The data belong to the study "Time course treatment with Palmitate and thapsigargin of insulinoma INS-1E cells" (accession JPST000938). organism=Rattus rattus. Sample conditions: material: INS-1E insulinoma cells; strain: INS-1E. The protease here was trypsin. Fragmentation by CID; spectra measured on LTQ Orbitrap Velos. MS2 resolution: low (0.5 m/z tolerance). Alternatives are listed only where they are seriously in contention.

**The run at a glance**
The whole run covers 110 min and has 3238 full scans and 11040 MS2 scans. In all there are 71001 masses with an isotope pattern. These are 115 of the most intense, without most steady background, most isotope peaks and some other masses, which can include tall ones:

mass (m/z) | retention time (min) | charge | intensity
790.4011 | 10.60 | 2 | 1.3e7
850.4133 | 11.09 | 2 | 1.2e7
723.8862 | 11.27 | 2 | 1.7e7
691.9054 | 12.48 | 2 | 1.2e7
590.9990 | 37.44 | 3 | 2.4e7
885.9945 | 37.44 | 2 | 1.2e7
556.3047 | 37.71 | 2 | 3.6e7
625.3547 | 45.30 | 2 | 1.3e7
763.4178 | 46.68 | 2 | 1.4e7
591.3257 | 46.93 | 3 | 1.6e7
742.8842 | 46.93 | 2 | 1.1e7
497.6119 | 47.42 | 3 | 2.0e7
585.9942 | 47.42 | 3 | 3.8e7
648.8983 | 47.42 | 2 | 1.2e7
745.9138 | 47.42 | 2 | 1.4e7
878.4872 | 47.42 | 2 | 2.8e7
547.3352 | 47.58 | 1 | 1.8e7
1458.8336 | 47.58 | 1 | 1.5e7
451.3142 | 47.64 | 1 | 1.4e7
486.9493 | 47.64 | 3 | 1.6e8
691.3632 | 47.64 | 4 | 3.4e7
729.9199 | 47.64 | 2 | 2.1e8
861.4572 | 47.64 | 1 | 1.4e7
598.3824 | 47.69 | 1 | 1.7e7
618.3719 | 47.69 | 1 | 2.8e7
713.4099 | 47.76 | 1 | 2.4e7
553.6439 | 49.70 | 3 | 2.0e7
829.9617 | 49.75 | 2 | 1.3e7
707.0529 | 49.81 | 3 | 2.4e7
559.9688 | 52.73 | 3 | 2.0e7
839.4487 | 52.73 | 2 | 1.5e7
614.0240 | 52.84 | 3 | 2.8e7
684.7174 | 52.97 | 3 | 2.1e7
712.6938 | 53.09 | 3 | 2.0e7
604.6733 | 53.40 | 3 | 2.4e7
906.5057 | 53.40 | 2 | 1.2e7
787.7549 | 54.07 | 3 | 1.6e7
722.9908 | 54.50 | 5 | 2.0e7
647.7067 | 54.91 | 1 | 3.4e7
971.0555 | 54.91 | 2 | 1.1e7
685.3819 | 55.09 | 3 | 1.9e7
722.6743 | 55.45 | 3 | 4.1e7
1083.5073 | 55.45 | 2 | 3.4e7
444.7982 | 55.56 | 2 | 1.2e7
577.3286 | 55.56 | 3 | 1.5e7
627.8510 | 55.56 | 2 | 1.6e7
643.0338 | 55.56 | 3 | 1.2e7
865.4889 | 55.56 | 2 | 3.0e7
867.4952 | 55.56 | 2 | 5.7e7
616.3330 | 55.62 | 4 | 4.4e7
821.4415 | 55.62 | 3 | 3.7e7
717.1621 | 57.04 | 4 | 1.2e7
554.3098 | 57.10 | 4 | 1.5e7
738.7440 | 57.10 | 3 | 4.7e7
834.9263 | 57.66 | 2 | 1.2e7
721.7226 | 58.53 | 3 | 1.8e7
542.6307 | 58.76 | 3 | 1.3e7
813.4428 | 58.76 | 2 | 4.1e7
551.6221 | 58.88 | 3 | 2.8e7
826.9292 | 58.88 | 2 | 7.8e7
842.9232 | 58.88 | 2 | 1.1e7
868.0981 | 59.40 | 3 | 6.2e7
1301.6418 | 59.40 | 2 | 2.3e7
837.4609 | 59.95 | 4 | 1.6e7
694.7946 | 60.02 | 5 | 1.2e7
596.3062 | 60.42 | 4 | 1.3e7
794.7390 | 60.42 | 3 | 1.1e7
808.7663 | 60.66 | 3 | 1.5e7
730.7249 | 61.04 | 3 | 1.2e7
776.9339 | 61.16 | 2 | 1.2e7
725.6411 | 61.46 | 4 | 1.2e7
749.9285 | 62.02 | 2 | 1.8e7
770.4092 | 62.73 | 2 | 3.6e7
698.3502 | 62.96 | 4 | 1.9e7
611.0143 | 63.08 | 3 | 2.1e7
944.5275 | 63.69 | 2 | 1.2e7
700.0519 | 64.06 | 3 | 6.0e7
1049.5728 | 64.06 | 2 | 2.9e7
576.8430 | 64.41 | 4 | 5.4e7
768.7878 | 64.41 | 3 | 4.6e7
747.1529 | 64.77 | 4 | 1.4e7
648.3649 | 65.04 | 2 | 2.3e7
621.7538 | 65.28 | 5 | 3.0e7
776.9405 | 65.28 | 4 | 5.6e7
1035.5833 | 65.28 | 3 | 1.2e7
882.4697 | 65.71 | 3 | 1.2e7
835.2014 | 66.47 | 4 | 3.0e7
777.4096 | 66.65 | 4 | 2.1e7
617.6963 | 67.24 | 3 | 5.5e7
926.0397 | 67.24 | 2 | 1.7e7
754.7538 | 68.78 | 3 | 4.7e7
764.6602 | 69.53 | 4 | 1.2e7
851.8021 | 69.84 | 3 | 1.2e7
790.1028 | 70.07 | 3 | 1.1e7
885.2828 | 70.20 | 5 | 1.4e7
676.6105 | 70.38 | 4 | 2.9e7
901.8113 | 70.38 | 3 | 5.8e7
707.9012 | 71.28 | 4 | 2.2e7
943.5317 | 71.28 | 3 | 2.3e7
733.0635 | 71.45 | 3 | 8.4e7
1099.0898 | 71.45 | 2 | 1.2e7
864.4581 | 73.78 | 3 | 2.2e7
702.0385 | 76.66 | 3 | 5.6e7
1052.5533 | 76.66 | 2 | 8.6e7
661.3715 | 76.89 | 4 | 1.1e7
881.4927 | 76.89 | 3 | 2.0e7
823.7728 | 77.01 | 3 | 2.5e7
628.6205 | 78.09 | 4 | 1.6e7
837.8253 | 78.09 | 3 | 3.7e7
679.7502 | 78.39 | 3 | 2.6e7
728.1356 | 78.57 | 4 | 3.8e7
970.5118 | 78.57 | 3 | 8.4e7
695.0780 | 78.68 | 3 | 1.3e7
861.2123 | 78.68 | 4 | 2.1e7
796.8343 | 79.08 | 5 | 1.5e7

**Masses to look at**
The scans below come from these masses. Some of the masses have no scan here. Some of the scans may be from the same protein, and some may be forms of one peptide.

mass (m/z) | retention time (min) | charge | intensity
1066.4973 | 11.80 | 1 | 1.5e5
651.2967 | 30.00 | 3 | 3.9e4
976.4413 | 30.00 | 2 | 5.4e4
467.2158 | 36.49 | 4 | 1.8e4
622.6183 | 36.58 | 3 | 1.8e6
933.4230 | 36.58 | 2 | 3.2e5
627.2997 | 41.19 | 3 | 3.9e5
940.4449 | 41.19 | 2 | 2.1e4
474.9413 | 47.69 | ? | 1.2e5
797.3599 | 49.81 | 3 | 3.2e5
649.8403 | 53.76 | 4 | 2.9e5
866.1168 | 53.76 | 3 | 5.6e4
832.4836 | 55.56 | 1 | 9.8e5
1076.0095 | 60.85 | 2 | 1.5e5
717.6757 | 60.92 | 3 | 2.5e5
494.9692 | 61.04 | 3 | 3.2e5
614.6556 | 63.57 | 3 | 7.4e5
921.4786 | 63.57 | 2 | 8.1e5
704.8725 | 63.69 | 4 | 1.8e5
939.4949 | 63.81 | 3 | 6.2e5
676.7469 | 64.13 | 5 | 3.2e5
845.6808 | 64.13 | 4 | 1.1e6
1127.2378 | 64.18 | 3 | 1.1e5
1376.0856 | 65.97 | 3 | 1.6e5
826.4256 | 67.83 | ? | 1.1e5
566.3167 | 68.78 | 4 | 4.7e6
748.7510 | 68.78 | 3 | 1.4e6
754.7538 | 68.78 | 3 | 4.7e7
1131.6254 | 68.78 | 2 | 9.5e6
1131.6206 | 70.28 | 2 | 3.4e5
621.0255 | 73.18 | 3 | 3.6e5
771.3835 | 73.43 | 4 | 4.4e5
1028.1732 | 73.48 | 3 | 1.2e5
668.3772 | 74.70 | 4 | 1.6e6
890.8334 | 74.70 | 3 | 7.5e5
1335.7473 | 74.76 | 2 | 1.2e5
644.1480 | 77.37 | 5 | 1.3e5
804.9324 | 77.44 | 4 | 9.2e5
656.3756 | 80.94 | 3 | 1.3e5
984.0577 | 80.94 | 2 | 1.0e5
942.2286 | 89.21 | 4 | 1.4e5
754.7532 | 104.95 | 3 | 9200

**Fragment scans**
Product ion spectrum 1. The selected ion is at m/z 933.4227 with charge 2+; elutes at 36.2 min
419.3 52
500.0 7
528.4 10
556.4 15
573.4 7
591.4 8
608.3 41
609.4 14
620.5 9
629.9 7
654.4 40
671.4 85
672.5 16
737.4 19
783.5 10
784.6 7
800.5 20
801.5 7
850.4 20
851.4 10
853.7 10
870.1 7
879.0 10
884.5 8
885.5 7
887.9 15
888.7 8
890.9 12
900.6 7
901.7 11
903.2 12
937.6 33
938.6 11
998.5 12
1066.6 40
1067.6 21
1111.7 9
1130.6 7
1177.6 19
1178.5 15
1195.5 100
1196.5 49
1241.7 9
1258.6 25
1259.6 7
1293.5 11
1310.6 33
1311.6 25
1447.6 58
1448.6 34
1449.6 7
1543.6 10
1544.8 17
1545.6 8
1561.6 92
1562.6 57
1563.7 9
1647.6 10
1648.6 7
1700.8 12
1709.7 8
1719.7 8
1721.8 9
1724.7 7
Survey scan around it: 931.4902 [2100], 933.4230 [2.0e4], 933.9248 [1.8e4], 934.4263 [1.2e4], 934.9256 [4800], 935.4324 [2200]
What each peak is:
mz,ion
608.3,y4
737.4,y5 +E
850.4,y6 +L
937.6,y7 +S
1066.6,y8 +E
1195.5,y9 +E
1310.6,y10 +D
1447.6,y11 +H
419.3,b1 +[iTRAQ8plex]-N
556.4,b2 +H
671.4,b3 +D
800.5,b4 +E
1258.6,b8
629.9,b8²⁺
591.4,y4-NH3
1177.6,y9-H2O
654.4,b3-NH3
783.5,b4-NH3
998.5,b6-H2O
1111.7,b7-H2O
1241.7,b8-NH3
528.4,a2
609.4,y4 13C
672.5,b3 13C
801.5,b4 13C
851.4,y6 13C
938.6,y7 13C
1067.6,y8 13C
1196.5,y9 13C
1259.6,b8 13C
1311.6,y10 13C
1448.6,y11 13C
Best hit: [iTRAQ8plex]-NHDEESLEC[Carbamidomethyl]LC[Carbamidomethyl]R - very high

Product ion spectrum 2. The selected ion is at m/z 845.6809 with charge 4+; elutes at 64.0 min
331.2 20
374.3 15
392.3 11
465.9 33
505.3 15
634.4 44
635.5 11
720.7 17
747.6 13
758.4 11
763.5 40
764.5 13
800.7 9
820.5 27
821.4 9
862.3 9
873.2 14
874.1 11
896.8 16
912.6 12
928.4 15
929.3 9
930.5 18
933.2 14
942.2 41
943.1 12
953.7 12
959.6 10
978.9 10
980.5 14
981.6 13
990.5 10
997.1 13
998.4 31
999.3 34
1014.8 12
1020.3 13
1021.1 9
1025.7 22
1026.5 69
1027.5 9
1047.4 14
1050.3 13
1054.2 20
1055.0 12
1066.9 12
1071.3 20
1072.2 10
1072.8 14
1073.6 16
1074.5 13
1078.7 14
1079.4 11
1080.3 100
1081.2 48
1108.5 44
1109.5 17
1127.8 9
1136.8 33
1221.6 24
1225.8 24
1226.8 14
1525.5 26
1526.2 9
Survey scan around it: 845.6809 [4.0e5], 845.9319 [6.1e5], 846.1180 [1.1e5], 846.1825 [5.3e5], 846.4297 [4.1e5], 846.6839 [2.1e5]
What each peak is:
mz,ion
331.2,y2 +RR
930.5,y7
465.9,y7²⁺
862.3,y12²⁺
942.2,y13²⁺ +C[Carbamidomethyl]
998.4,y14²⁺ +L
1080.3,y15²⁺ +Y
720.7,y15³⁺
1136.8,y16²⁺ +I
758.4,y16³⁺
873.2,y19³⁺ +GC[Carbamidomethyl]Q
997.1,y22³⁺ +LEE
392.3,b1 +[iTRAQ8plex]-S
505.3,b2 +L
634.4,b3 +E
763.5,b4 +E
820.5,b5 +G
980.5,b6 +C[Carbamidomethyl]
1108.5,b7 +Q
1221.6,b8 +I
1225.8,b16²⁺
1525.5,b21²⁺
635.5,b3 13C
764.5,b4 13C
821.4,b5 13C
1109.5,b7 13C
Best hit: [iTRAQ8plex]-SLEEGC[Carbamidomethyl]QIYLC[Carbamidomethyl]GTK[iTRAQ8plex]SDLLEEDRR - very high

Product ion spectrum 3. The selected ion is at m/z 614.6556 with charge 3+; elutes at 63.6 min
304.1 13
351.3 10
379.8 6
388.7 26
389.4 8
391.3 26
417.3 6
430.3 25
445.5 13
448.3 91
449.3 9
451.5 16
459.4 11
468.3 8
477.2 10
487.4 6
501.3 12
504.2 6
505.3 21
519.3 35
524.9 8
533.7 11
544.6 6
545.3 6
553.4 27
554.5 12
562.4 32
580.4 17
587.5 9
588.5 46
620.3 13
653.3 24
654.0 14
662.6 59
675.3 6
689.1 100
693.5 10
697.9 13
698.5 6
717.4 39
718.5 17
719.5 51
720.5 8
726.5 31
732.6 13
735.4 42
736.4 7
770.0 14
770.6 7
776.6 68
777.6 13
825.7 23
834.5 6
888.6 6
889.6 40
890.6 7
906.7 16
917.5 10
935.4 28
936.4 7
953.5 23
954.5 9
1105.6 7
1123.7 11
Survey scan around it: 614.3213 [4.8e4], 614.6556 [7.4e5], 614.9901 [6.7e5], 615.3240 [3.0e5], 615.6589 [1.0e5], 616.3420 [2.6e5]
What each peak is:
mz,ion
304.1,y2 +ER
391.3,y3 +S
448.3,y4 +G
519.3,y5 +A
620.3,y6 +T
735.4,y7 +D
953.5,y8 +W[Dioxidation]
477.2,y8²⁺
533.7,y9²⁺ +I
1123.7,y10 +G
562.4,y10²⁺
505.3,b2 +[iTRAQ8plex]-TV
719.5,b4 +TL
776.6,b5 +G
889.6,b6 +I
662.6,b9²⁺ +W[Dioxidation]DT
697.9,b10²⁺ +A
726.5,b11²⁺ +G
770.0,b12²⁺ +S
834.5,b13²⁺ +E
430.3,y4-H2O
501.3,y5-H2O
935.4,y8-H2O
468.3,y8-H2O²⁺
524.9,y9-H2O²⁺
1105.6,y10-H2O
553.4,y10-H2O²⁺
487.4,b2-H2O
588.5,b3-H2O
545.3,b7-H2O²⁺
689.1,b10-H2O²⁺
717.4,b11-H2O²⁺
825.7,b13-H2O²⁺
449.3,y4 13C
720.5,b4 13C
736.4,y7 13C
777.6,b5 13C
890.6,b6 13C
954.5,y8 13C
Best hit: [iTRAQ8plex]-TVTLGIW[Dioxidation]DTAGSER - high

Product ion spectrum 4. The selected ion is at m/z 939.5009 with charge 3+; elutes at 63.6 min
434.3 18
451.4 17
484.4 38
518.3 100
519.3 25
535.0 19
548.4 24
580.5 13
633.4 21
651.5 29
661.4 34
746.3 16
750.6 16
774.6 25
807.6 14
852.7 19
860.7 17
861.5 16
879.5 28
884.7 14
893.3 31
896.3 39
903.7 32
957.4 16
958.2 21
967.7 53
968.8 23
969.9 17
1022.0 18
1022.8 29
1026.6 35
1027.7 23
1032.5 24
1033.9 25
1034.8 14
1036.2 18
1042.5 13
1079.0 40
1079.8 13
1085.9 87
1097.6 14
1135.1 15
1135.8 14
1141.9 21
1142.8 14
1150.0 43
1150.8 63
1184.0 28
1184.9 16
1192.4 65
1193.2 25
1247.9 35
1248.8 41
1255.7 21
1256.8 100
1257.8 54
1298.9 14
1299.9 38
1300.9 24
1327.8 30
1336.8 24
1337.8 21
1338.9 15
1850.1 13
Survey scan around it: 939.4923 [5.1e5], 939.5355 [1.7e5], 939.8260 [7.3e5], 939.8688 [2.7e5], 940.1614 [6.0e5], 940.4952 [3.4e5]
What each peak is:
mz,ion
518.3,y4
746.3,y6 +ID
893.3,y16²⁺
957.4,y17²⁺ +E
1022.0,y18²⁺ +E
1079.0,y19²⁺ +L
1135.1,y20²⁺ +L
1192.4,y21²⁺ +N
434.3,b1 +[iTRAQ8plex]-E
548.4,b2 +N
661.4,b3 +L
774.6,b4 +L
903.7,b5 +E
1032.5,b6 +E
879.5,b13²⁺
1036.2,b16²⁺ +QGQ
1150.0,b18²⁺ +ID
1042.5,y9-NH3
633.4,y5 or a3
519.3,y4 13C
Best hit: [iTRAQ8plex]-ENLLEEQGSIALRQGQIDNQTR - high

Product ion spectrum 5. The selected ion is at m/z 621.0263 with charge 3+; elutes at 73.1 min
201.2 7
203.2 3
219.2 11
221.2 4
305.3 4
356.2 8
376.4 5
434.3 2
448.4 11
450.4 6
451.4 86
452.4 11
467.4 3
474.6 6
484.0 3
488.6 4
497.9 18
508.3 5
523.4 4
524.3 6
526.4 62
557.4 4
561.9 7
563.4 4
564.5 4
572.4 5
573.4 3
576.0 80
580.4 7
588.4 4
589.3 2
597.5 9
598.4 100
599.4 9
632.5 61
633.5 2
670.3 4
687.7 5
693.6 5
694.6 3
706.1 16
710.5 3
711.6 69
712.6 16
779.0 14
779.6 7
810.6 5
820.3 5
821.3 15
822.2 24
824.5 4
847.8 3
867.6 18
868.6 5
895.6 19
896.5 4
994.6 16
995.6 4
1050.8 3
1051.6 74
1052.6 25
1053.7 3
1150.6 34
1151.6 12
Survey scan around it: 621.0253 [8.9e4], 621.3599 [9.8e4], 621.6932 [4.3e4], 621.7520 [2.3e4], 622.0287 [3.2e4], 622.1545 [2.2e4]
What each peak is:
mz,ion
451.4,y1 +K[iTRAQ8plex]
598.4,y2 +F
711.6,y3 +I
810.6,y4 +V
867.6,y5 +G
484.0,y6²⁺ +V
376.4,b1 +[iTRAQ8plex]-A
523.4,b2 +F
824.5,b5 +GED
895.6,b6 +A
448.4,b6²⁺
994.6,b7 +V
497.9,b7²⁺
1051.6,b8 +G
526.4,b8²⁺
1150.6,b9 +V
576.0,b9²⁺
632.5,b10²⁺ +I
706.1,b11²⁺ +F
693.6,y3-H2O
452.4,y1 13C
599.4,y2 13C
694.6,y3-H2O 13C
712.6,y3 13C
868.6,y5 13C
896.5,b6 13C
995.6,b7 13C
1052.6,b8 13C
1151.6,b9 13C
Best hit: [iTRAQ8plex]-AFGEDAVGVIFK[iTRAQ8plex] - very high

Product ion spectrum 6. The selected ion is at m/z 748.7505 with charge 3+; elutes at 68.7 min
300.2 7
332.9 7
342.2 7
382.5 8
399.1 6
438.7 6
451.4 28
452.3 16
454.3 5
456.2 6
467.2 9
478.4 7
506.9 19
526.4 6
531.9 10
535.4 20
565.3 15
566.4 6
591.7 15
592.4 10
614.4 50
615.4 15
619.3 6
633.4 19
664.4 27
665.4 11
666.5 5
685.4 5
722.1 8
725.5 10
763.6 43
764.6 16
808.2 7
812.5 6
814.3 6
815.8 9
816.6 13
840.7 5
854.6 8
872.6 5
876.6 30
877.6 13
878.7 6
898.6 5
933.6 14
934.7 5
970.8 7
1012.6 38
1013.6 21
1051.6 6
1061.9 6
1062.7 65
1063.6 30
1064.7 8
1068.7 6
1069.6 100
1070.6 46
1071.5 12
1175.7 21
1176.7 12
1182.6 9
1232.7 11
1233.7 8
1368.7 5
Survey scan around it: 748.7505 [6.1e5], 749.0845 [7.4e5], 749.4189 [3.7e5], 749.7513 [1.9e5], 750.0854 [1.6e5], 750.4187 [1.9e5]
What each peak is:
mz,ion
451.4,y1 +K[iTRAQ8plex]
614.4,y2 +Y
872.6,y4 +EE
478.4,y5²⁺ +T[Dehydrated]
1012.6,y6 +G
506.9,y6²⁺
1069.6,y7 +G
535.4,y7²⁺
1182.6,y8 +I
591.7,y8²⁺
1368.7,y10 +GE
840.7,y13²⁺ +VVL
565.3,b2 +[iTRAQ8plex]-M[Oxidation]I
664.4,b3 +V
763.6,b4 +V
876.6,b5 +L
933.6,b6 +G
1062.7,b7 +E
531.9,b7²⁺
1175.7,b8 +I
1232.7,b9 +G
815.8,b13²⁺
725.5,y3-H2O
854.6,y4-H2O
1051.6,y7-H2O
526.4,y7-H2O²⁺
566.4,b2 13C
615.4,y2 13C
665.4,b3 13C
764.6,b4 13C
877.6,b5 13C
934.7,b6 13C
1013.6,y6 13C
1063.6,b7 13C
1070.6,y7 13C
1176.7,b8 13C
1233.7,b9 13C
Best hit: [iTRAQ8plex]-M[Oxidation]IVVLGEIGGT[Dehydrated]EEYK[iTRAQ8plex] - low; [iTRAQ8plex]-M[Oxidation]IVVLGEIGGTEE[Dehydrated]YK[iTRAQ8plex] - very low; [iTRAQ8plex]-M[Oxidation]IVVLGEIGGTE[Dehydrated]EYK[iTRAQ8plex] - very low
These differ only in where the modification sits.

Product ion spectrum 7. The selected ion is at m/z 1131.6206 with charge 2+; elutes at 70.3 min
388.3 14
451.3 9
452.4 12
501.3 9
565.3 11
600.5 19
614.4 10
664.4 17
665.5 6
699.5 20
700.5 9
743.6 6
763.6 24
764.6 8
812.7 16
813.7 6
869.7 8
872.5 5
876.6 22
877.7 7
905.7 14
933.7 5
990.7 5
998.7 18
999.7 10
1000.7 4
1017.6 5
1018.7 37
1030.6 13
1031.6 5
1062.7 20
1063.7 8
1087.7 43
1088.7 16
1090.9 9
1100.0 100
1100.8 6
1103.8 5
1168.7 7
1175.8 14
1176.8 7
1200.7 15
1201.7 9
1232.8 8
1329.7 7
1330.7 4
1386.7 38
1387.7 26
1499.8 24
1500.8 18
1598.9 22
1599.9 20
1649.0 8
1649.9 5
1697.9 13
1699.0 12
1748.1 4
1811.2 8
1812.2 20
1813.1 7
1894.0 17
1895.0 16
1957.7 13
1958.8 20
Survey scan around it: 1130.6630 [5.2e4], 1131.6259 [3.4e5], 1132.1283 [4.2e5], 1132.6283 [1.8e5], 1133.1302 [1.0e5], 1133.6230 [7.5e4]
What each peak is:
mz,ion
451.3,y1 +K[iTRAQ8plex]
614.4,y2 +Y
743.6,y3 +E
872.5,y4 +E
1030.6,y6 +GT
1087.7,y7 +G
1200.7,y8 +I
1329.7,y9 +E
1386.7,y10 +G
1499.8,y11 +L
1598.9,y12 +V
1697.9,y13 +V
1811.2,y14 +I
452.4,b1 +[iTRAQ8plex]-M[Oxidation]
565.3,b2 +I
664.4,b3 +V
763.6,b4 +V
876.6,b5 +L
933.7,b6 +G
1062.7,b7 +E
1175.8,b8 +I
1232.8,b9 +G
1649.0,b13
1812.2,b14 +Y
905.7,a6
764.6,b4 13C
877.7,b5 13C
1031.6,y6 13C
1063.7,b7 13C
1088.7,y7 13C
1176.8,b8 13C
1201.7,y8 13C
1330.7,y9 13C
1387.7,y10 13C
1500.8,y11 13C
1599.9,y12 13C
1649.9,b13 13C
1699.0,y13 13C
1813.1,b14 13C
Best hit: [iTRAQ8plex]-M[Oxidation]IVVLGEIGGTEEYK[iTRAQ8plex] - high

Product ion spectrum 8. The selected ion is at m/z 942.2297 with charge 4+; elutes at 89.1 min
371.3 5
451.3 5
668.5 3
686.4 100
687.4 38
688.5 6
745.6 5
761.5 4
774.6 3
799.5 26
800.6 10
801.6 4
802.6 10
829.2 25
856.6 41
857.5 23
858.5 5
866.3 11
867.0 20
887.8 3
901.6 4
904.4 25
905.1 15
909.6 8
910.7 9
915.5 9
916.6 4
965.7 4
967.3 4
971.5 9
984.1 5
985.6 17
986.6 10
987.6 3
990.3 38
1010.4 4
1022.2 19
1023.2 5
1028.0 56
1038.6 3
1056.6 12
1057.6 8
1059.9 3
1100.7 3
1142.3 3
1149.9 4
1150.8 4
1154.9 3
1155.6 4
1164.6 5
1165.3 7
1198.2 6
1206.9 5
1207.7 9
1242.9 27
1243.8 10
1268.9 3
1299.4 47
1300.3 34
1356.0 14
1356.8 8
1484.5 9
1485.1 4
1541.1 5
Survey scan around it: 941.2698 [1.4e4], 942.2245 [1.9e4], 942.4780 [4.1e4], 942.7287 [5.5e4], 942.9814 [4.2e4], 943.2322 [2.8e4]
What each peak is:
mz,ion
686.4,y6
799.5,y7 +I
856.6,y8 +G
985.6,y9 +E
1056.6,y10 +A
1022.2,b15²⁺
1150.8,b17²⁺ +RT
1242.9,b19²⁺ +IA
1299.4,b20²⁺ +I
1356.0,b21²⁺ +I
1484.5,b24²⁺ +AEG
668.5,y6-H2O
1038.6,y10-H2O
1198.2,b18-H2O²⁺
687.4,y6 13C
800.6,y7 13C
857.5,y8 13C
986.6,y9 13C
1057.6,y10 13C
Best hit: [iTRAQ8plex]-SAYDSTM[Oxidation]ETM[Oxidation]NYAQIRTIAIIAEGIPEALTR - high

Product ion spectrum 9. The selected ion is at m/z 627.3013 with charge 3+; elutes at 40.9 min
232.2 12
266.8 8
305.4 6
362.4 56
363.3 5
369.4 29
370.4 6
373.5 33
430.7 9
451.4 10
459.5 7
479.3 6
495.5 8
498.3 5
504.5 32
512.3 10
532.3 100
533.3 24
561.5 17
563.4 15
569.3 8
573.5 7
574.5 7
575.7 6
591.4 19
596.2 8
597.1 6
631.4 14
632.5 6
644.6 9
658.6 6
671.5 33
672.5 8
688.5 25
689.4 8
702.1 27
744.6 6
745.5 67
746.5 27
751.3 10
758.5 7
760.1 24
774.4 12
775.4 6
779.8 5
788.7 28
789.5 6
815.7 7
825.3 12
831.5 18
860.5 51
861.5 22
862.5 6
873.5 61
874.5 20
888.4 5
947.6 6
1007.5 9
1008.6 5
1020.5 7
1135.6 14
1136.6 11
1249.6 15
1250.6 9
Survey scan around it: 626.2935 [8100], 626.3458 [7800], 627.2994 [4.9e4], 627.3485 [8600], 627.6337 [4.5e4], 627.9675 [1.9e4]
What each peak is:
mz,ion
232.2,y2 +GR
369.4,y3 +H
532.3,y4 +Y
266.8,y4²⁺
631.4,y5 +V
688.5,y6 +G
745.5,y7 +G
373.5,y7²⁺
860.5,y8 +D
430.7,y8²⁺
1007.5,y9 +F
504.5,y9²⁺
760.1,y14²⁺
362.4,b1 +[iTRAQ8plex]-G
459.5,b2 +P
671.5,b4 +PD
758.5,b5 +S
873.5,b6 +D
1020.5,b7 +F
1135.6,b8 +D
1249.6,b10 +GG
825.3,b13²⁺ +VYH
495.5,y9-H2O²⁺
363.3,b1 13C
370.4,y3 13C
533.3,y4 13C
632.5,y5 13C
672.5,b4 13C
689.4,y6 13C
746.5,y7 13C
861.5,y8 13C
874.5,b6 13C
1008.6,y9 13C
1136.6,b8 13C
1250.6,b10 13C
Best hit: [iTRAQ8plex]-GPPDSDFDGGVYHGR - very high

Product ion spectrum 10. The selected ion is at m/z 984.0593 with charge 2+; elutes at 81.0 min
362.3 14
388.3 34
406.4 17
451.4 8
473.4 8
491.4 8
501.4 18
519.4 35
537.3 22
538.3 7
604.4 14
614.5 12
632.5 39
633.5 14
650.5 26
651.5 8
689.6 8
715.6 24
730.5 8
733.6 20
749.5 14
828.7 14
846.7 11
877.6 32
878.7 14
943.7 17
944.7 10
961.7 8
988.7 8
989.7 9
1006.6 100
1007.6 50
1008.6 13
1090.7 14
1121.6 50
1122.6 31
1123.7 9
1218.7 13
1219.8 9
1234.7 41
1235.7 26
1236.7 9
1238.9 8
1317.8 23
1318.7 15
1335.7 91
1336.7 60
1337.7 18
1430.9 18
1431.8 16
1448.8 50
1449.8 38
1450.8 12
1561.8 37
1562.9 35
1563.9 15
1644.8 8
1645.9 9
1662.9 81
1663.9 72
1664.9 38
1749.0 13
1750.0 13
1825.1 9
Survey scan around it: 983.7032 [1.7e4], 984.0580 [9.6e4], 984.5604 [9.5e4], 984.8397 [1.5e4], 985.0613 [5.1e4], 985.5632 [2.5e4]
What each peak is:
mz,ion
537.3,y4
650.5,y5 +L
749.5,y6 +V
877.6,y7 +Q
1006.6,y8 +E
1121.6,y9 +D
1234.7,y10 +L
1335.7,y11 +T
1448.8,y12 +L
1561.8,y13 +L
406.4,b1 +[iTRAQ8plex]-T
519.4,b2 +L
632.5,b3 +L
733.6,b4 +T
846.7,b5 +L
961.7,b6 +D
1090.7,b7 +E
1218.7,b8 +Q
1317.8,b9 +V
1430.9,b10 +L
501.4,b2-H2O
614.5,b3-H2O
715.6,b4-H2O
828.7,b5-H2O
943.7,b6-H2O
491.4,a2
604.4,a3
538.3,y4 13C
633.5,b3 13C
651.5,y5 13C
878.7,y7 13C
944.7,b6-H2O 13C
1007.6,y8 13C
1122.6,y9 13C
1219.8,b8 13C
1235.7,y10 13C
1336.7,y11 13C
1431.8,b10 13C
1449.8,y12 13C
1562.9,y13 13C
Best hit: [iTRAQ8plex]-TLLTLDEQVLSFQR - very high

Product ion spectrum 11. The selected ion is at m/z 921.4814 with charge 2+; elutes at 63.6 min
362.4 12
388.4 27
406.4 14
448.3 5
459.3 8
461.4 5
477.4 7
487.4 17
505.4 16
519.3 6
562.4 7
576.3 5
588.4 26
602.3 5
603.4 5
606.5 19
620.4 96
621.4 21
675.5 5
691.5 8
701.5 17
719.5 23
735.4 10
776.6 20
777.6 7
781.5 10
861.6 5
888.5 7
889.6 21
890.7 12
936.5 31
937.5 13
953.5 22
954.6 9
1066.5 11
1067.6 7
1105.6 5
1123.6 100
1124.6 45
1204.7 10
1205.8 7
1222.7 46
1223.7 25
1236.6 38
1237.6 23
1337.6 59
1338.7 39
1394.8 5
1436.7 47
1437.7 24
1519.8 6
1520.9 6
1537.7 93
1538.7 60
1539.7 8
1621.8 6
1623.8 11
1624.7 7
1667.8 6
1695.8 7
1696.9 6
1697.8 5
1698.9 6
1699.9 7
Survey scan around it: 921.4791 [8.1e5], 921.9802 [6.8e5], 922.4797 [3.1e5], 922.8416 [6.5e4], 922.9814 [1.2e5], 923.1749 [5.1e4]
The same neutral mass as scan 3, at another charge and at about the same time. The peaks in common include that scan's b6, y4, y5, y6, y7, y8, y10 and y10²⁺.
What each peak is:
mz,ion
448.3,y4
519.3,y5 +A
620.4,y6 +T
735.4,y7 +D
953.5,y8 +W[Dioxidation]
1066.5,y9 +I
1123.6,y10 +G
562.4,y10²⁺
1236.6,y11 +L
1337.6,y12 +T
1436.7,y13 +V
406.4,b1 +[iTRAQ8plex]-T
505.4,b2 +V
606.5,b3 +T
719.5,b4 +L
776.6,b5 +G
889.6,b6 +I
1222.7,b8 +W[Dioxidation]D
1394.8,b10 +TA
1667.8,b13 +GSE
602.3,y6-H2O
1105.6,y10-H2O
487.4,b2-H2O
588.4,b3-H2O
701.5,b4-H2O
1204.7,b8-H2O
1520.9,b12-H2O
477.4,a2
691.5,a4
861.6,a6
621.4,y6 13C
777.6,b5 13C
890.7,b6 13C
954.6,y8 13C
1067.6,y9 13C
1124.6,y10 13C
1205.8,b8-H2O 13C
1223.7,b8 13C
1237.6,y11 13C
1338.7,y12 13C
1437.7,y13 13C
Best hit: [iTRAQ8plex]-TVTLGIW[Dioxidation]DTAGSER - high

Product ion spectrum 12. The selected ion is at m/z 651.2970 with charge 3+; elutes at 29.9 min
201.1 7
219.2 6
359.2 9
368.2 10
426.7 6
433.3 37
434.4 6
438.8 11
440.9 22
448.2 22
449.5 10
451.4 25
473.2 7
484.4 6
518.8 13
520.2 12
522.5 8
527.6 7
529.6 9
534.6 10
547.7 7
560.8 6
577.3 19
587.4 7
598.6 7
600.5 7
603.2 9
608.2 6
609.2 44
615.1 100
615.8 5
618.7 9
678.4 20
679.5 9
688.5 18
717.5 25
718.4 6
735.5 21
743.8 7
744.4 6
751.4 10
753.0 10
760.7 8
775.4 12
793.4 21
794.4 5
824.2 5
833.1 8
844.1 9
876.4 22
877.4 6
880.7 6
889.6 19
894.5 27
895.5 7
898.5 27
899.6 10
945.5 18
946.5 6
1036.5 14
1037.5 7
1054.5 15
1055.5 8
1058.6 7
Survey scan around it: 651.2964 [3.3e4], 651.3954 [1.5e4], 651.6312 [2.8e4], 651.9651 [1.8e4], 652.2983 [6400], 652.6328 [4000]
What each peak is:
mz,ion
448.2,y3 +C[Carbamidomethyl]LR
577.3,y4 +E
678.4,y5 +T
793.4,y6 +D
894.5,y7 +T
1054.5,y8 +C[Carbamidomethyl]
609.2,y9²⁺ +Y
760.7,y12²⁺ +SQS
433.3,b1 +[iTRAQ8plex]-Q
520.2,b2 +S
735.5,b4 +QS
898.5,b5 +Y
1058.6,b6 +C[Carbamidomethyl]
688.5,b9²⁺ +TDT
753.0,b10²⁺ +E
833.1,b11²⁺ +C[Carbamidomethyl]
889.6,b12²⁺ +L
775.4,y6-H2O
876.4,y7-H2O
438.8,y7-H2O²⁺
1036.5,y8-H2O
518.8,y8-H2O²⁺
751.4,y12-H2O²⁺
717.5,b4-H2O
434.4,b1 13C
679.5,y5 13C
794.4,y6 13C
895.5,y7 13C
899.6,b5 13C
1037.5,y8-H2O 13C
1055.5,y8 13C
Best hit: [iTRAQ8plex]-QSQSYC[Carbamidomethyl]TDTEC[Carbamidomethyl]LR - very high

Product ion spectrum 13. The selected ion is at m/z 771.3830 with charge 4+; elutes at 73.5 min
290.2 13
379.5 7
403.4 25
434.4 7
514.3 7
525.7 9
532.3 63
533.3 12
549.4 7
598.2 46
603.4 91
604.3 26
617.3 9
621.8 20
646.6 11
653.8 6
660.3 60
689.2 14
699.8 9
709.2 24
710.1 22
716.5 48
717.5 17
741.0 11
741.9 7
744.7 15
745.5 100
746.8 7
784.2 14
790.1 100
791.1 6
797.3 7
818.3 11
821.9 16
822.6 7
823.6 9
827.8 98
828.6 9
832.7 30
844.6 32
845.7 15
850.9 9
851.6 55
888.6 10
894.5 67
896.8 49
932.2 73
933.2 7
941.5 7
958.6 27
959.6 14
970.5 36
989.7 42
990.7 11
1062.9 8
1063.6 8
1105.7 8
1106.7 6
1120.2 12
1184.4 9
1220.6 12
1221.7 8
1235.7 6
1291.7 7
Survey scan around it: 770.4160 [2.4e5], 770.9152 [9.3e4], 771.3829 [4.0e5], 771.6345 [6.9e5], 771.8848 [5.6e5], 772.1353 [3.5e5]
What each peak is:
mz,ion
290.2,y2 +DR
403.4,y3 +L
532.3,y4 +E
603.4,y5 +A
716.5,y6 +L
844.6,y7 +Q
958.6,y8 +N
1105.7,y9 +F
1220.6,y10 +D
1291.7,y11 +A
646.6,y11²⁺
434.4,b1 +[iTRAQ8plex]-E
379.5,b4²⁺ +AHD
797.3,b12²⁺
832.7,b13²⁺ +A
896.8,b14²⁺ +Q
598.2,b14³⁺
932.2,b15²⁺ +A
621.8,b15³⁺
989.7,b16²⁺ +D
660.3,b16³⁺
1062.9,b17²⁺ +F
1120.2,b18²⁺ +N
1184.4,b19²⁺ +Q
827.8,b20³⁺ +L
851.6,b21³⁺ +A
894.5,b22³⁺ +E
970.5,b24³⁺ +LD
514.3,y4-H2O
941.5,y8-NH3
823.6,b13-H2O²⁺
533.3,y4 13C
604.3,y5 13C
717.5,y6 13C
845.7,y7 13C
959.6,y8 13C
1106.7,y9 13C
1221.7,y10 13C
Best hit: [iTRAQ8plex]-EAHDAFRSSLSSAQADFNQLAELDR - very high

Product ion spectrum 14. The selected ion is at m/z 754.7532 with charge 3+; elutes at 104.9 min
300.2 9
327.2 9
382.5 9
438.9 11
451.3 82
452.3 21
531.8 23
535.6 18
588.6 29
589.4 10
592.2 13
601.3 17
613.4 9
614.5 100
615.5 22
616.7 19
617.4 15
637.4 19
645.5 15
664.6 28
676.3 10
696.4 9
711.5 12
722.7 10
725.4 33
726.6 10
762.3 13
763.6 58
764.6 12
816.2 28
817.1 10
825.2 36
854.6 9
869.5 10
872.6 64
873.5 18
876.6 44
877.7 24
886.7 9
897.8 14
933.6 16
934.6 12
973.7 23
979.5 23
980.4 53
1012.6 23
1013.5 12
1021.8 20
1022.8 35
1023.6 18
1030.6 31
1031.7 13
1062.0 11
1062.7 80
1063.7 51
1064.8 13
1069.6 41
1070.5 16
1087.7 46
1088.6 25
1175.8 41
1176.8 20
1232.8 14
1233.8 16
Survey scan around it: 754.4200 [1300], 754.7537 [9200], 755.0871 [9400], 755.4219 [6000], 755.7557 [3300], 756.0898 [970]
Same neutral mass as scan 7, at another charge, but 35 min later. Shared peaks include scan 7's b7, b8, b9, y1, y2, y4, y6 and y7.
What each peak is:
mz,ion
451.3,y1 +K[iTRAQ8plex]
614.5,y2 +Y
872.6,y4 +EE
973.7,y5 +T
1030.6,y6 +G
1087.7,y7 +G
664.6,b3 +[iTRAQ8plex]-M[Oxidation]IV
763.6,b4 +V
876.6,b5 +L
933.6,b6 +G
1062.7,b7 +E
1175.8,b8 +I
588.6,b8²⁺
1232.8,b9 +G
645.5,b10²⁺ +G
825.2,b13²⁺ +TEE
725.4,y3-H2O
1012.6,y6-H2O
816.2,b13-H2O²⁺
615.5,y2 13C
726.6,y3-H2O 13C
764.6,b4 13C
873.5,y4 13C
877.7,b5 13C
934.6,b6 13C
1031.7,y6 13C
1063.7,b7 13C
1088.6,y7 13C
1176.8,b8 13C
Best hit: [iTRAQ8plex]-M[Oxidation]IVVLGEIGGTEEYK[iTRAQ8plex] - very high

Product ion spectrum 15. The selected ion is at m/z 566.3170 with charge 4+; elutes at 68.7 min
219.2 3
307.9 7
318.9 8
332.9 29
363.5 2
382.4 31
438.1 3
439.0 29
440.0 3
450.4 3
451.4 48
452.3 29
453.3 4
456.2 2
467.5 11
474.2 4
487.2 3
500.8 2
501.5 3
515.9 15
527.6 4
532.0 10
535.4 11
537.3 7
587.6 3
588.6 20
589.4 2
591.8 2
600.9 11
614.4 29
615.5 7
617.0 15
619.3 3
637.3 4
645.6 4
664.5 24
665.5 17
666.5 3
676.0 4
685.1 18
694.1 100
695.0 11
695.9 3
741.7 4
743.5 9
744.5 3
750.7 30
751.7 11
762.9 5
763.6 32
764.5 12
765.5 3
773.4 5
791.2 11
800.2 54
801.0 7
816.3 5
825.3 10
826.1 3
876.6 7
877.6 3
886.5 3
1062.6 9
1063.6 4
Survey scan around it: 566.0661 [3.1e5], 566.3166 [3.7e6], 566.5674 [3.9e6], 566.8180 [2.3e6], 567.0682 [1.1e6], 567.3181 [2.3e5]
Same neutral mass as scan 14, at another charge, but 36 min earlier. Recurring here: that scan's b4, b5, b7, b8²⁺, b10²⁺, b13²⁺, y1 and y2.
What each peak is:
mz,ion
451.4,y1 +K[iTRAQ8plex]
614.4,y2 +Y
307.9,y2²⁺
743.5,y3 +E
515.9,y6²⁺ +GTE
600.9,y8²⁺ +IG
694.1,y10²⁺ +GE
750.7,y11²⁺ +L
800.2,y12²⁺ +V
664.5,b3 +[iTRAQ8plex]-M[Oxidation]IV
332.9,b3²⁺
763.6,b4 +V
382.4,b4²⁺
876.6,b5 +L
439.0,b5²⁺
467.5,b6²⁺ +G
1062.6,b7 +E
532.0,b7²⁺
588.6,b8²⁺ +I
617.0,b9²⁺ +G
645.6,b10²⁺ +G
825.3,b13²⁺ +TEE
535.4,y7-H2O²⁺
685.1,y10-H2O²⁺
791.2,y12-H2O²⁺
537.3,a2
615.5,y2 13C
744.5,y3 13C
764.5,b4 13C
877.6,b5 13C
1063.6,b7 13C
Best hit: [iTRAQ8plex]-M[Oxidation]IVVLGEIGGTEEYK[iTRAQ8plex] - very high

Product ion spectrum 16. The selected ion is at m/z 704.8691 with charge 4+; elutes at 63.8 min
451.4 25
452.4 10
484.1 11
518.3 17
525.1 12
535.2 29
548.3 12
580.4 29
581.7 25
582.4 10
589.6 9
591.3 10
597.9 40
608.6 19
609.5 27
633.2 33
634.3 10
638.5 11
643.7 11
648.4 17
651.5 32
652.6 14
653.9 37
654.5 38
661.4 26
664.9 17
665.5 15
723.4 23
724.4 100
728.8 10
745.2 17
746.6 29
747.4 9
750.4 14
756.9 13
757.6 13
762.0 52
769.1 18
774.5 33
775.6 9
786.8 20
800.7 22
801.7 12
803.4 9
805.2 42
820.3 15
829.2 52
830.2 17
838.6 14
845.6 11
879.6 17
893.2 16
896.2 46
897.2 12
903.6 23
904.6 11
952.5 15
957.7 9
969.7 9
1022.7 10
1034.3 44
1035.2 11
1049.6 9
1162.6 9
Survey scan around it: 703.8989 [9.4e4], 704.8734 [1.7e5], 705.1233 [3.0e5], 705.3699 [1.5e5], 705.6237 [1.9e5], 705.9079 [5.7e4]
The same neutral mass as scan 4, at another charge and at about the same time. The peaks in common include scan 4's b3, b4, b5, b13²⁺, y4, y6, y16²⁺ and y17²⁺.
What each peak is:
mz,ion
518.3,y4
633.2,y5 +D
746.6,y6 +I
664.9,y11²⁺
756.9,y13²⁺ +IA
800.7,y14²⁺ +S
829.2,y15²⁺ +G
893.2,y16²⁺ +Q
957.7,y17²⁺ +E
548.3,b2 +[iTRAQ8plex]-EN
661.4,b3 +L
774.5,b4 +L
903.6,b5 +E
745.2,b11²⁺
879.6,b13²⁺ +LR
634.3,y5 13C
747.4,y6 13C
775.6,b4 13C
904.6,b5 13C
Best hit: [iTRAQ8plex]-ENLLEEQGSIALRQGQIDNQTR - high

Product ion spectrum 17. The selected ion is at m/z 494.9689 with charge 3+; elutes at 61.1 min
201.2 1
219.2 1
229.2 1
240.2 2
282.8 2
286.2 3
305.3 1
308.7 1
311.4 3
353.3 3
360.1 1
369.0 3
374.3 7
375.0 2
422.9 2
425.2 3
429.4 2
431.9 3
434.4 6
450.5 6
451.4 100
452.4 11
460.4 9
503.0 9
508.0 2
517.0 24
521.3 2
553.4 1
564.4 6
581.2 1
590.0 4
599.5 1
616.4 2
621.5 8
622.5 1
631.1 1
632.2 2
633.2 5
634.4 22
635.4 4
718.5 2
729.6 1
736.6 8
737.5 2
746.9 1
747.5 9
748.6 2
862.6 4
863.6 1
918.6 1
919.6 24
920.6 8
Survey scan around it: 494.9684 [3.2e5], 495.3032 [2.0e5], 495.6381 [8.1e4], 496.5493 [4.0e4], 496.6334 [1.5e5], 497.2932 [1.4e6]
What each peak is:
mz,ion
451.4,y1 +K[iTRAQ8plex]
564.4,y2 +I
282.8,y2²⁺
621.5,y3 +G
311.4,y3²⁺
736.6,y4 +D
369.0,y4²⁺
425.2,y5²⁺ +I
434.4,b1 +[iTRAQ8plex]-E
634.4,b3 +SL
747.5,b4 +I
374.3,b4²⁺
862.6,b5 +D
431.9,b5²⁺
919.6,b6 +G
460.4,b6²⁺
452.4,y1 13C
622.5,y3 13C
635.4,b3 13C
737.5,y4 13C
748.6,b4 13C
863.6,b5 13C
920.6,b6 13C
Best hit: [iTRAQ8plex]-ESLIDGIK[iTRAQ8plex] - low; [iTRAQ8plex]-ESILDGLK[iTRAQ8plex] - low
The sequence fits with Ile and with Leu.

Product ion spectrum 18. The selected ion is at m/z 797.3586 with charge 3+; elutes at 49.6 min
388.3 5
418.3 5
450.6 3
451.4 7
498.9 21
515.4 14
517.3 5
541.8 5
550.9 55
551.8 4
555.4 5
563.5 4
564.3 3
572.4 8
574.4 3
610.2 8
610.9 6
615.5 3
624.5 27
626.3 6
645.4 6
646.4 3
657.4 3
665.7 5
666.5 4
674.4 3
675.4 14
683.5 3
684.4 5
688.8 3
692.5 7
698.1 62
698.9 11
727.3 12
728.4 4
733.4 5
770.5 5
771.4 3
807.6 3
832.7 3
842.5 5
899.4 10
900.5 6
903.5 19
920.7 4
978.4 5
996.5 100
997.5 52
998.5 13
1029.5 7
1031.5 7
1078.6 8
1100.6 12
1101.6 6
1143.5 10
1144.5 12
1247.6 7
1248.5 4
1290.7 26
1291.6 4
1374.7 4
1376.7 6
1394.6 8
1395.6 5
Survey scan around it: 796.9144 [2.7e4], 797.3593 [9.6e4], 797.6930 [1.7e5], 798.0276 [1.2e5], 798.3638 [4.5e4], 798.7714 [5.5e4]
What each peak is:
mz,ion
626.3,y4
727.3,y5 +T
842.5,y6 +D
899.4,y7 +G
996.5,y8 +P
498.9,y8²⁺
1143.5,y9 +M[Oxidation]
572.4,y9²⁺
1290.7,y10 +F
418.3,b1 +[iTRAQ8plex]-L
555.4,b2 +H
684.4,b3 +E
1029.5,b6 +SEE
515.4,b6²⁺
1100.6,b7 +A
550.9,b7²⁺
1247.6,b8 +F
624.5,b8²⁺
698.1,b9²⁺ +M[Oxidation]
666.5,b3-H2O
728.4,y5 13C
997.5,y8 13C
1101.6,b7 13C
1248.5,b8 13C
1291.6,y10 13C
Best hit: [iTRAQ8plex]-LHESEEAFM[Oxidation]PGDTC[Carbamidomethyl]QYR - very high

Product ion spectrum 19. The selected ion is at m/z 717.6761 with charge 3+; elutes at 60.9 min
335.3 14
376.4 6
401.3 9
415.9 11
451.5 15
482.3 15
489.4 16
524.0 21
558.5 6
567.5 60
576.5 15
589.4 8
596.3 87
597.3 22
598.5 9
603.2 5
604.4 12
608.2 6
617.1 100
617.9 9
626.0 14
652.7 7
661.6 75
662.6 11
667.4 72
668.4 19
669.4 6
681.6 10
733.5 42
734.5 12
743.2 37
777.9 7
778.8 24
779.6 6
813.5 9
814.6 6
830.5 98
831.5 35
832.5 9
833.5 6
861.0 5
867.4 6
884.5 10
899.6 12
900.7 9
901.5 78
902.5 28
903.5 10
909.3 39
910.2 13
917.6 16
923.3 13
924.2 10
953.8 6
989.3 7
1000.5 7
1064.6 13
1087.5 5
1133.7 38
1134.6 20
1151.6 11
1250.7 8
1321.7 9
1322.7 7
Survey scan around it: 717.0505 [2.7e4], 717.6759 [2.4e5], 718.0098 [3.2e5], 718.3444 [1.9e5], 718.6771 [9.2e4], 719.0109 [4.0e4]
What each peak is:
mz,ion
335.3,y2 +C[Carbamidomethyl]R
482.3,y3 +M[Oxidation]
596.3,y4 +N
667.4,y5 +A
830.5,y6 +Y
901.5,y7 +A
451.5,y7²⁺
1000.5,y8 +V
1087.5,y9 +S
1321.7,y11 +SF
376.4,b1 +[iTRAQ8plex]-A
489.4,b2 +I
604.4,b3 +D
733.5,b4 +E
917.6,b6 +PS
1064.6,b7 +F
1151.6,b8 +S
1250.7,b9 +V
626.0,b9²⁺
743.2,b11²⁺ +AY
778.8,b12²⁺ +A
909.3,b14²⁺ +NM[Oxidation]
989.3,b15²⁺ +C[Carbamidomethyl]
813.5,y6-NH3
884.5,y7-NH3
899.6,b6-H2O
1133.7,b8-H2O
567.5,b8-H2O²⁺
617.1,b9-H2O²⁺
415.9,y6²⁺ or b5²⁺
576.5,a3 or b8²⁺
661.6,y11²⁺ or b10²⁺
597.3,y4 13C
668.4,y5 13C
734.5,b4 13C
814.6,y6-NH3 13C
831.5,y6 13C
902.5,y7 13C
1134.6,b8-H2O 13C
1322.7,y11 13C
Best hit: [iTRAQ8plex]-AIDEPSFSVAYANM[Oxidation]C[Carbamidomethyl]R - very high

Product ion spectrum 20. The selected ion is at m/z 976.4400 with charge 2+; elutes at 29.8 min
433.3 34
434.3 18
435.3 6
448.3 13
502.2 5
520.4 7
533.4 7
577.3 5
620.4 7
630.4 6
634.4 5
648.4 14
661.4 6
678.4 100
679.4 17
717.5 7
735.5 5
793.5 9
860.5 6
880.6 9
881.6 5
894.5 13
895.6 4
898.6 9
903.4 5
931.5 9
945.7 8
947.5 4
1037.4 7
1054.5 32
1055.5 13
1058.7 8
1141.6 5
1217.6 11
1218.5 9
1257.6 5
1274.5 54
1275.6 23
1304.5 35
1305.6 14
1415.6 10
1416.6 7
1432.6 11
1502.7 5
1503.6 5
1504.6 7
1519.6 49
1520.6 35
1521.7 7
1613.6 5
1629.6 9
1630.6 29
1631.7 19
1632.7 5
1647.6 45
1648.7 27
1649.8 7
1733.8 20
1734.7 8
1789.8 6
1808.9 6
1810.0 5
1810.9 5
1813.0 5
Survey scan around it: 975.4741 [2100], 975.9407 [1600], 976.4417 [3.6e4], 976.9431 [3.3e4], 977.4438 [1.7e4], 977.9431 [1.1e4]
Same neutral mass as scan 12, in a different charge state and at about the same time. Recurring here: scan 12's b5, b6, y3, y4, y5, y6, y7 and y8.
What each peak is:
mz,ion
448.3,y3 +C[Carbamidomethyl]LR
577.3,y4 +E
678.4,y5 +T
793.5,y6 +D
894.5,y7 +T
1054.5,y8 +C[Carbamidomethyl]
1217.6,y9 +Y
1304.5,y10 +S
1432.6,y11 +Q
1519.6,y12 +S
433.3,b1 +[iTRAQ8plex]-Q
520.4,b2 +S
648.4,b3 +Q
735.5,b4 +S
898.6,b5 +Y
1058.7,b6 +C[Carbamidomethyl]
1274.5,b8 +TD
1504.6,b10 +TE
661.4,y5-NH3
1037.4,y8-NH3
1415.6,y11-NH3
1502.7,y12-NH3
630.4,b3-H2O
717.5,b4-H2O
880.6,b5-H2O
1141.6,b7-H2O
1257.6,b8-NH3
1647.6,b11-NH3
620.4,a3
679.4,y5 13C
881.6,b5-H2O 13C
895.6,y7 13C
1055.5,y8 13C
1218.5,y9 13C
1275.6,b8 13C
1305.6,y10 13C
1416.6,y11-NH3 13C
1503.6,y12-NH3 13C
1520.6,y12 13C
1648.7,b11-NH3 13C
Best hit: [iTRAQ8plex]-QSQSYC[Carbamidomethyl]TDTEC[Carbamidomethyl]LR - very high

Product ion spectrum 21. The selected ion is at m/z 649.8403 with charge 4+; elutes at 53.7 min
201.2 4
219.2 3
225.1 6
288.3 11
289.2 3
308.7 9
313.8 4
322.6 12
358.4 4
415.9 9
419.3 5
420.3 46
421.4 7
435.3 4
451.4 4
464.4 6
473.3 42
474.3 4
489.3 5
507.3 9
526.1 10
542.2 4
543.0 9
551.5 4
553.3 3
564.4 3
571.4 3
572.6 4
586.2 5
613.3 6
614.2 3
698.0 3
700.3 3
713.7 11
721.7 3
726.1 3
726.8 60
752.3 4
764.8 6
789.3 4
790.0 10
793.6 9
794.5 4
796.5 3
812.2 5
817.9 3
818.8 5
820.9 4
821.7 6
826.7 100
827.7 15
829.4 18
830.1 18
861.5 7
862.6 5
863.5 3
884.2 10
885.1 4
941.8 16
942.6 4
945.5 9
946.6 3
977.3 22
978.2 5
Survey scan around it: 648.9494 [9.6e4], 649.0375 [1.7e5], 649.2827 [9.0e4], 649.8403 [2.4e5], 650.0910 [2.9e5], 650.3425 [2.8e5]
What each peak is:
mz,ion
435.3,y3 +LFR
564.4,y4 +E
793.6,y6 +TQ
713.7,y9²⁺ +SIK[iTRAQ8plex]
826.7,y11²⁺ +PE
884.2,y12²⁺ +D
941.8,y13²⁺ +D
977.3,y14²⁺ +A
726.8,y16³⁺ +SH
420.3,b1 +[iTRAQ8plex]-D
507.3,b2 +S
415.9,b5²⁺ +HAD
945.5,b6 +D
473.3,b6²⁺
489.3,b2-H2O
322.6,b3²⁺ or y2
421.4,b1 13C
794.5,y6 13C
946.6,b6 13C
Best hit: [iTRAQ8plex]-DSHADDPESIK[iTRAQ8plex]TQELFR - very high

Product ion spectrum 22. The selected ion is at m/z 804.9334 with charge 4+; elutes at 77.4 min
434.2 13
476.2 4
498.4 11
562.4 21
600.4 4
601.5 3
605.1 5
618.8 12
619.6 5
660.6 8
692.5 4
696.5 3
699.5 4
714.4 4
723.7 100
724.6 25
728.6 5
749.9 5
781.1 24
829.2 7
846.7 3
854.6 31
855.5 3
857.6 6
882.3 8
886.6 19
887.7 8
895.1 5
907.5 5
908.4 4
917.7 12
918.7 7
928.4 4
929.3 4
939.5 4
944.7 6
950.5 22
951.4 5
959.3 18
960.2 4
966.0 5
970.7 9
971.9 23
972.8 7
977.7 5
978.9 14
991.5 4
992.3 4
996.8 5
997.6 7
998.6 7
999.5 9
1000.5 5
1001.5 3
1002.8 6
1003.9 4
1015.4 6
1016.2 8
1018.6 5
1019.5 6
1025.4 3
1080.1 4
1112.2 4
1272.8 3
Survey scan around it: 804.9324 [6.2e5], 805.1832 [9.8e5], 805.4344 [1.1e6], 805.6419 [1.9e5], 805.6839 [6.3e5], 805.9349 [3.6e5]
What each peak is:
mz,ion
600.4,y5
699.5,y6 +V
857.6,y8 +AS
970.7,y9 +L
723.7,y13²⁺
781.1,y14²⁺ +D
917.7,y17²⁺ +ASD
434.2,b1 +[iTRAQ8plex]-E
498.4,b3²⁺ +K[iTRAQ8plex]E
562.4,b4²⁺ +Q
618.8,b5²⁺ +L
886.6,b10²⁺
Best hit: [iTRAQ8plex]-EK[iTRAQ8plex]EQLM[Oxidation]ASDDFGRDLASVQALLR - very high

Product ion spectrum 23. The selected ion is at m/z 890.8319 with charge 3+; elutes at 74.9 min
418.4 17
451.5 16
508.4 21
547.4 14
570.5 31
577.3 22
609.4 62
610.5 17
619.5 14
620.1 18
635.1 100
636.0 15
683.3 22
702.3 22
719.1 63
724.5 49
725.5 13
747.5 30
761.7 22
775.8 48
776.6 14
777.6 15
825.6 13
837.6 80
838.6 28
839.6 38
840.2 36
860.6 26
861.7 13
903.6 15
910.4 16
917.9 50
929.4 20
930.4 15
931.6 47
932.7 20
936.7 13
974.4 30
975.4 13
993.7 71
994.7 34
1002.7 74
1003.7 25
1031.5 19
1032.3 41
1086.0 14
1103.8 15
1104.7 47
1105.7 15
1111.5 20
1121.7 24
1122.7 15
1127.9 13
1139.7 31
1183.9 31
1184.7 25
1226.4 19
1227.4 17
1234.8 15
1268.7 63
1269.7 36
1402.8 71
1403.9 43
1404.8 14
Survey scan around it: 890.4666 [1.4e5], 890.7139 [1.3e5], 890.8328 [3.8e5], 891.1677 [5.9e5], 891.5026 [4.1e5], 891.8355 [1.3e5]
What each peak is:
mz,ion
451.5,y1 +K[iTRAQ8plex]
508.4,y2 +G
609.4,y3 +T
724.5,y4 +D
837.6,y5 +L
936.7,y6 +V
993.7,y7 +G
1234.8,y9 +IQ
1402.8,y11 +PA
702.3,y11²⁺
418.4,b1 +[iTRAQ8plex]-L
547.4,b2 +E
747.5,b4 +AE
860.6,b5 +L
931.6,b6 +A
1002.7,b7 +A
1139.7,b8 +H
570.5,b8²⁺
1268.7,b9 +E
635.1,b9²⁺
683.3,b10²⁺ +P
719.1,b11²⁺ +A
775.8,b12²⁺ +I
839.6,b13²⁺ +Q
917.9,b15²⁺ +GV
974.4,b16²⁺ +L
1031.5,b17²⁺ +D
1121.7,y8 or b8-H2O
610.5,y3 13C
725.5,y4 13C
838.6,y5 13C
861.7,b5 13C
932.7,b6 13C
994.7,y7 13C
1003.7,b7 13C
1269.7,b9 13C
1403.9,y11 13C
Best hit: [iTRAQ8plex]-LEAELAAHEPAIQGVLDTGK[iTRAQ8plex] - very high

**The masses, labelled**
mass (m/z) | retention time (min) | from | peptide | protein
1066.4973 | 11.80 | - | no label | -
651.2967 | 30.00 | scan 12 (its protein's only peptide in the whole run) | [iTRAQ8plex]-QSQSYC[Carbamidomethyl]TDTEC[Carbamidomethyl]LR | Smim14 (rests on one peptide)
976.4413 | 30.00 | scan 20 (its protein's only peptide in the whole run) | [iTRAQ8plex]-QSQSYC[Carbamidomethyl]TDTEC[Carbamidomethyl]LR | Smim14 (rests on one peptide)
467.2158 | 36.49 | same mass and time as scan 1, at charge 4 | [iTRAQ8plex]-NHDEESLEC[Carbamidomethyl]LC[Carbamidomethyl]R | Eif4g3
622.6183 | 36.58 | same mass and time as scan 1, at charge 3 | [iTRAQ8plex]-NHDEESLEC[Carbamidomethyl]LC[Carbamidomethyl]R | Eif4g3
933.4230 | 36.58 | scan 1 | [iTRAQ8plex]-NHDEESLEC[Carbamidomethyl]LC[Carbamidomethyl]R | Eif4g3
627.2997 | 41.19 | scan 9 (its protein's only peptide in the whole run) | [iTRAQ8plex]-GPPDSDFDGGVYHGR | Ube2j1 (rests on one peptide)
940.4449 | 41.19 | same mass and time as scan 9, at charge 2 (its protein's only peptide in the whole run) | [iTRAQ8plex]-GPPDSDFDGGVYHGR | Ube2j1 (rests on one peptide)
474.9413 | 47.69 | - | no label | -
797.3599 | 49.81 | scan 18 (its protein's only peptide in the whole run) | [iTRAQ8plex]-LHESEEAFM[Oxidation]PGDTC[Carbamidomethyl]QYR | C9h2orf88 (rests on one peptide)
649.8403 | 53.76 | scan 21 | [iTRAQ8plex]-DSHADDPESIK[iTRAQ8plex]TQELFR | Eif4g3
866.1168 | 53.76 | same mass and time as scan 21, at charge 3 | [iTRAQ8plex]-DSHADDPESIK[iTRAQ8plex]TQELFR | Eif4g3
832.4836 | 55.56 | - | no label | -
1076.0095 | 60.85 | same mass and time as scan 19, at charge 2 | [iTRAQ8plex]-AIDEPSFSVAYANM[Oxidation]C[Carbamidomethyl]R | Eif4g3
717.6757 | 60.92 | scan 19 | [iTRAQ8plex]-AIDEPSFSVAYANM[Oxidation]C[Carbamidomethyl]R | Eif4g3
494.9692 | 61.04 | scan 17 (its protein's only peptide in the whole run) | [iTRAQ8plex]-ESLIDGIK[iTRAQ8plex] (I or L uncertain) | Ahcy (or a close relative) (rests on one peptide)
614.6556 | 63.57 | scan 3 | [iTRAQ8plex]-TVTLGIW[Dioxidation]DTAGSER | Rab24
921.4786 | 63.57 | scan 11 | [iTRAQ8plex]-TVTLGIW[Dioxidation]DTAGSER | Rab24
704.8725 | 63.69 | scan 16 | [iTRAQ8plex]-ENLLEEQGSIALRQGQIDNQTR | Sptan1
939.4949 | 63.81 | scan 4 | [iTRAQ8plex]-ENLLEEQGSIALRQGQIDNQTR | Sptan1
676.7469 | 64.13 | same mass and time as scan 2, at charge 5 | [iTRAQ8plex]-SLEEGC[Carbamidomethyl]QIYLC[Carbamidomethyl]GTK[iTRAQ8plex]SDLLEEDRR | Rab24
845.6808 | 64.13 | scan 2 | [iTRAQ8plex]-SLEEGC[Carbamidomethyl]QIYLC[Carbamidomethyl]GTK[iTRAQ8plex]SDLLEEDRR | Rab24
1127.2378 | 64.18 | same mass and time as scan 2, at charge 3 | [iTRAQ8plex]-SLEEGC[Carbamidomethyl]QIYLC[Carbamidomethyl]GTK[iTRAQ8plex]SDLLEEDRR | Rab24
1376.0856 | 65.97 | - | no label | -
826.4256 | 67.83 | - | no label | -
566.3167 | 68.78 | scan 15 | [iTRAQ8plex]-M[Oxidation]IVVLGEIGGTEEYK[iTRAQ8plex] | Acly
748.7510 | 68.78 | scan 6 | [iTRAQ8plex]-M[Oxidation]IVVLGEIGGT[Dehydrated]EEYK[iTRAQ8plex] (site uncertain) | Acly
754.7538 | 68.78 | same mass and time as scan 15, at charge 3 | [iTRAQ8plex]-M[Oxidation]IVVLGEIGGTEEYK[iTRAQ8plex] | Acly
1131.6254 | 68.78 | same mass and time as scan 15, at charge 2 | [iTRAQ8plex]-M[Oxidation]IVVLGEIGGTEEYK[iTRAQ8plex] | Acly
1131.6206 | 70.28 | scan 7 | [iTRAQ8plex]-M[Oxidation]IVVLGEIGGTEEYK[iTRAQ8plex] | Acly
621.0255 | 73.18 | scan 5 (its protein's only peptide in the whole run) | [iTRAQ8plex]-AFGEDAVGVIFK[iTRAQ8plex] | Pik3cb (rests on one peptide)
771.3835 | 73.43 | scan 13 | [iTRAQ8plex]-EAHDAFRSSLSSAQADFNQLAELDR | Sptan1
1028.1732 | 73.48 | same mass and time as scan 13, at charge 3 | [iTRAQ8plex]-EAHDAFRSSLSSAQADFNQLAELDR | Sptan1
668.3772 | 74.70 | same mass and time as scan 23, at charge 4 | [iTRAQ8plex]-LEAELAAHEPAIQGVLDTGK[iTRAQ8plex] | Sptan1
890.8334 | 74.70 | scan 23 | [iTRAQ8plex]-LEAELAAHEPAIQGVLDTGK[iTRAQ8plex] | Sptan1
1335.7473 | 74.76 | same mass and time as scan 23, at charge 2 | [iTRAQ8plex]-LEAELAAHEPAIQGVLDTGK[iTRAQ8plex] | Sptan1
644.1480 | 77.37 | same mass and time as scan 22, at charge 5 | [iTRAQ8plex]-EK[iTRAQ8plex]EQLM[Oxidation]ASDDFGRDLASVQALLR | Sptan1
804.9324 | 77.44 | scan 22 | [iTRAQ8plex]-EK[iTRAQ8plex]EQLM[Oxidation]ASDDFGRDLASVQALLR | Sptan1
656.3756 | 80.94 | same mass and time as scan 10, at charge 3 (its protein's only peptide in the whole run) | [iTRAQ8plex]-TLLTLDEQVLSFQR | Sipa1 (rests on one peptide)
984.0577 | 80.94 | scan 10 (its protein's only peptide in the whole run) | [iTRAQ8plex]-TLLTLDEQVLSFQR | Sipa1 (rests on one peptide)
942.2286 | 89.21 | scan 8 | [iTRAQ8plex]-SAYDSTM[Oxidation]ETM[Oxidation]NYAQIRTIAIIAEGIPEALTR | Acly
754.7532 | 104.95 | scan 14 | [iTRAQ8plex]-M[Oxidation]IVVLGEIGGTEEYK[iTRAQ8plex] | Acly

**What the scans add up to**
- Scans 1, 19 and 21: 3 peptides of Eukaryotic translation initiation factor 4 gamma, 3 (Eif4g3, A0A8I6A378, Rattus norvegicus). These scans cover residues 925-941, 984-999 and 1105-1116 of its 1769 residues.
- Scans 2, 3 and 11: 2 peptides of RAB24, member RAS oncogene family (Rab24, A0A096MKB0, Rattus norvegicus). These scans cover residues 56-69 and 108-130 of its 242 residues.
- Scans 4, 13, 16, 22 and 23: 4 peptides of Spectrin alpha chain, non-erythrocytic 1 (Sptan1, P16086, Rattus norvegicus). These scans cover residues 273-295, 1033-1054, 1809-1828 and 2131-2155 of its 2472 residues.
- Scans 6, 7, 8, 14 and 15: 2 peptides of ATP-citrate synthase (Acly, P16638, Rattus norvegicus). These scans cover residues 576-606 and 711-725 of its 1100 residues.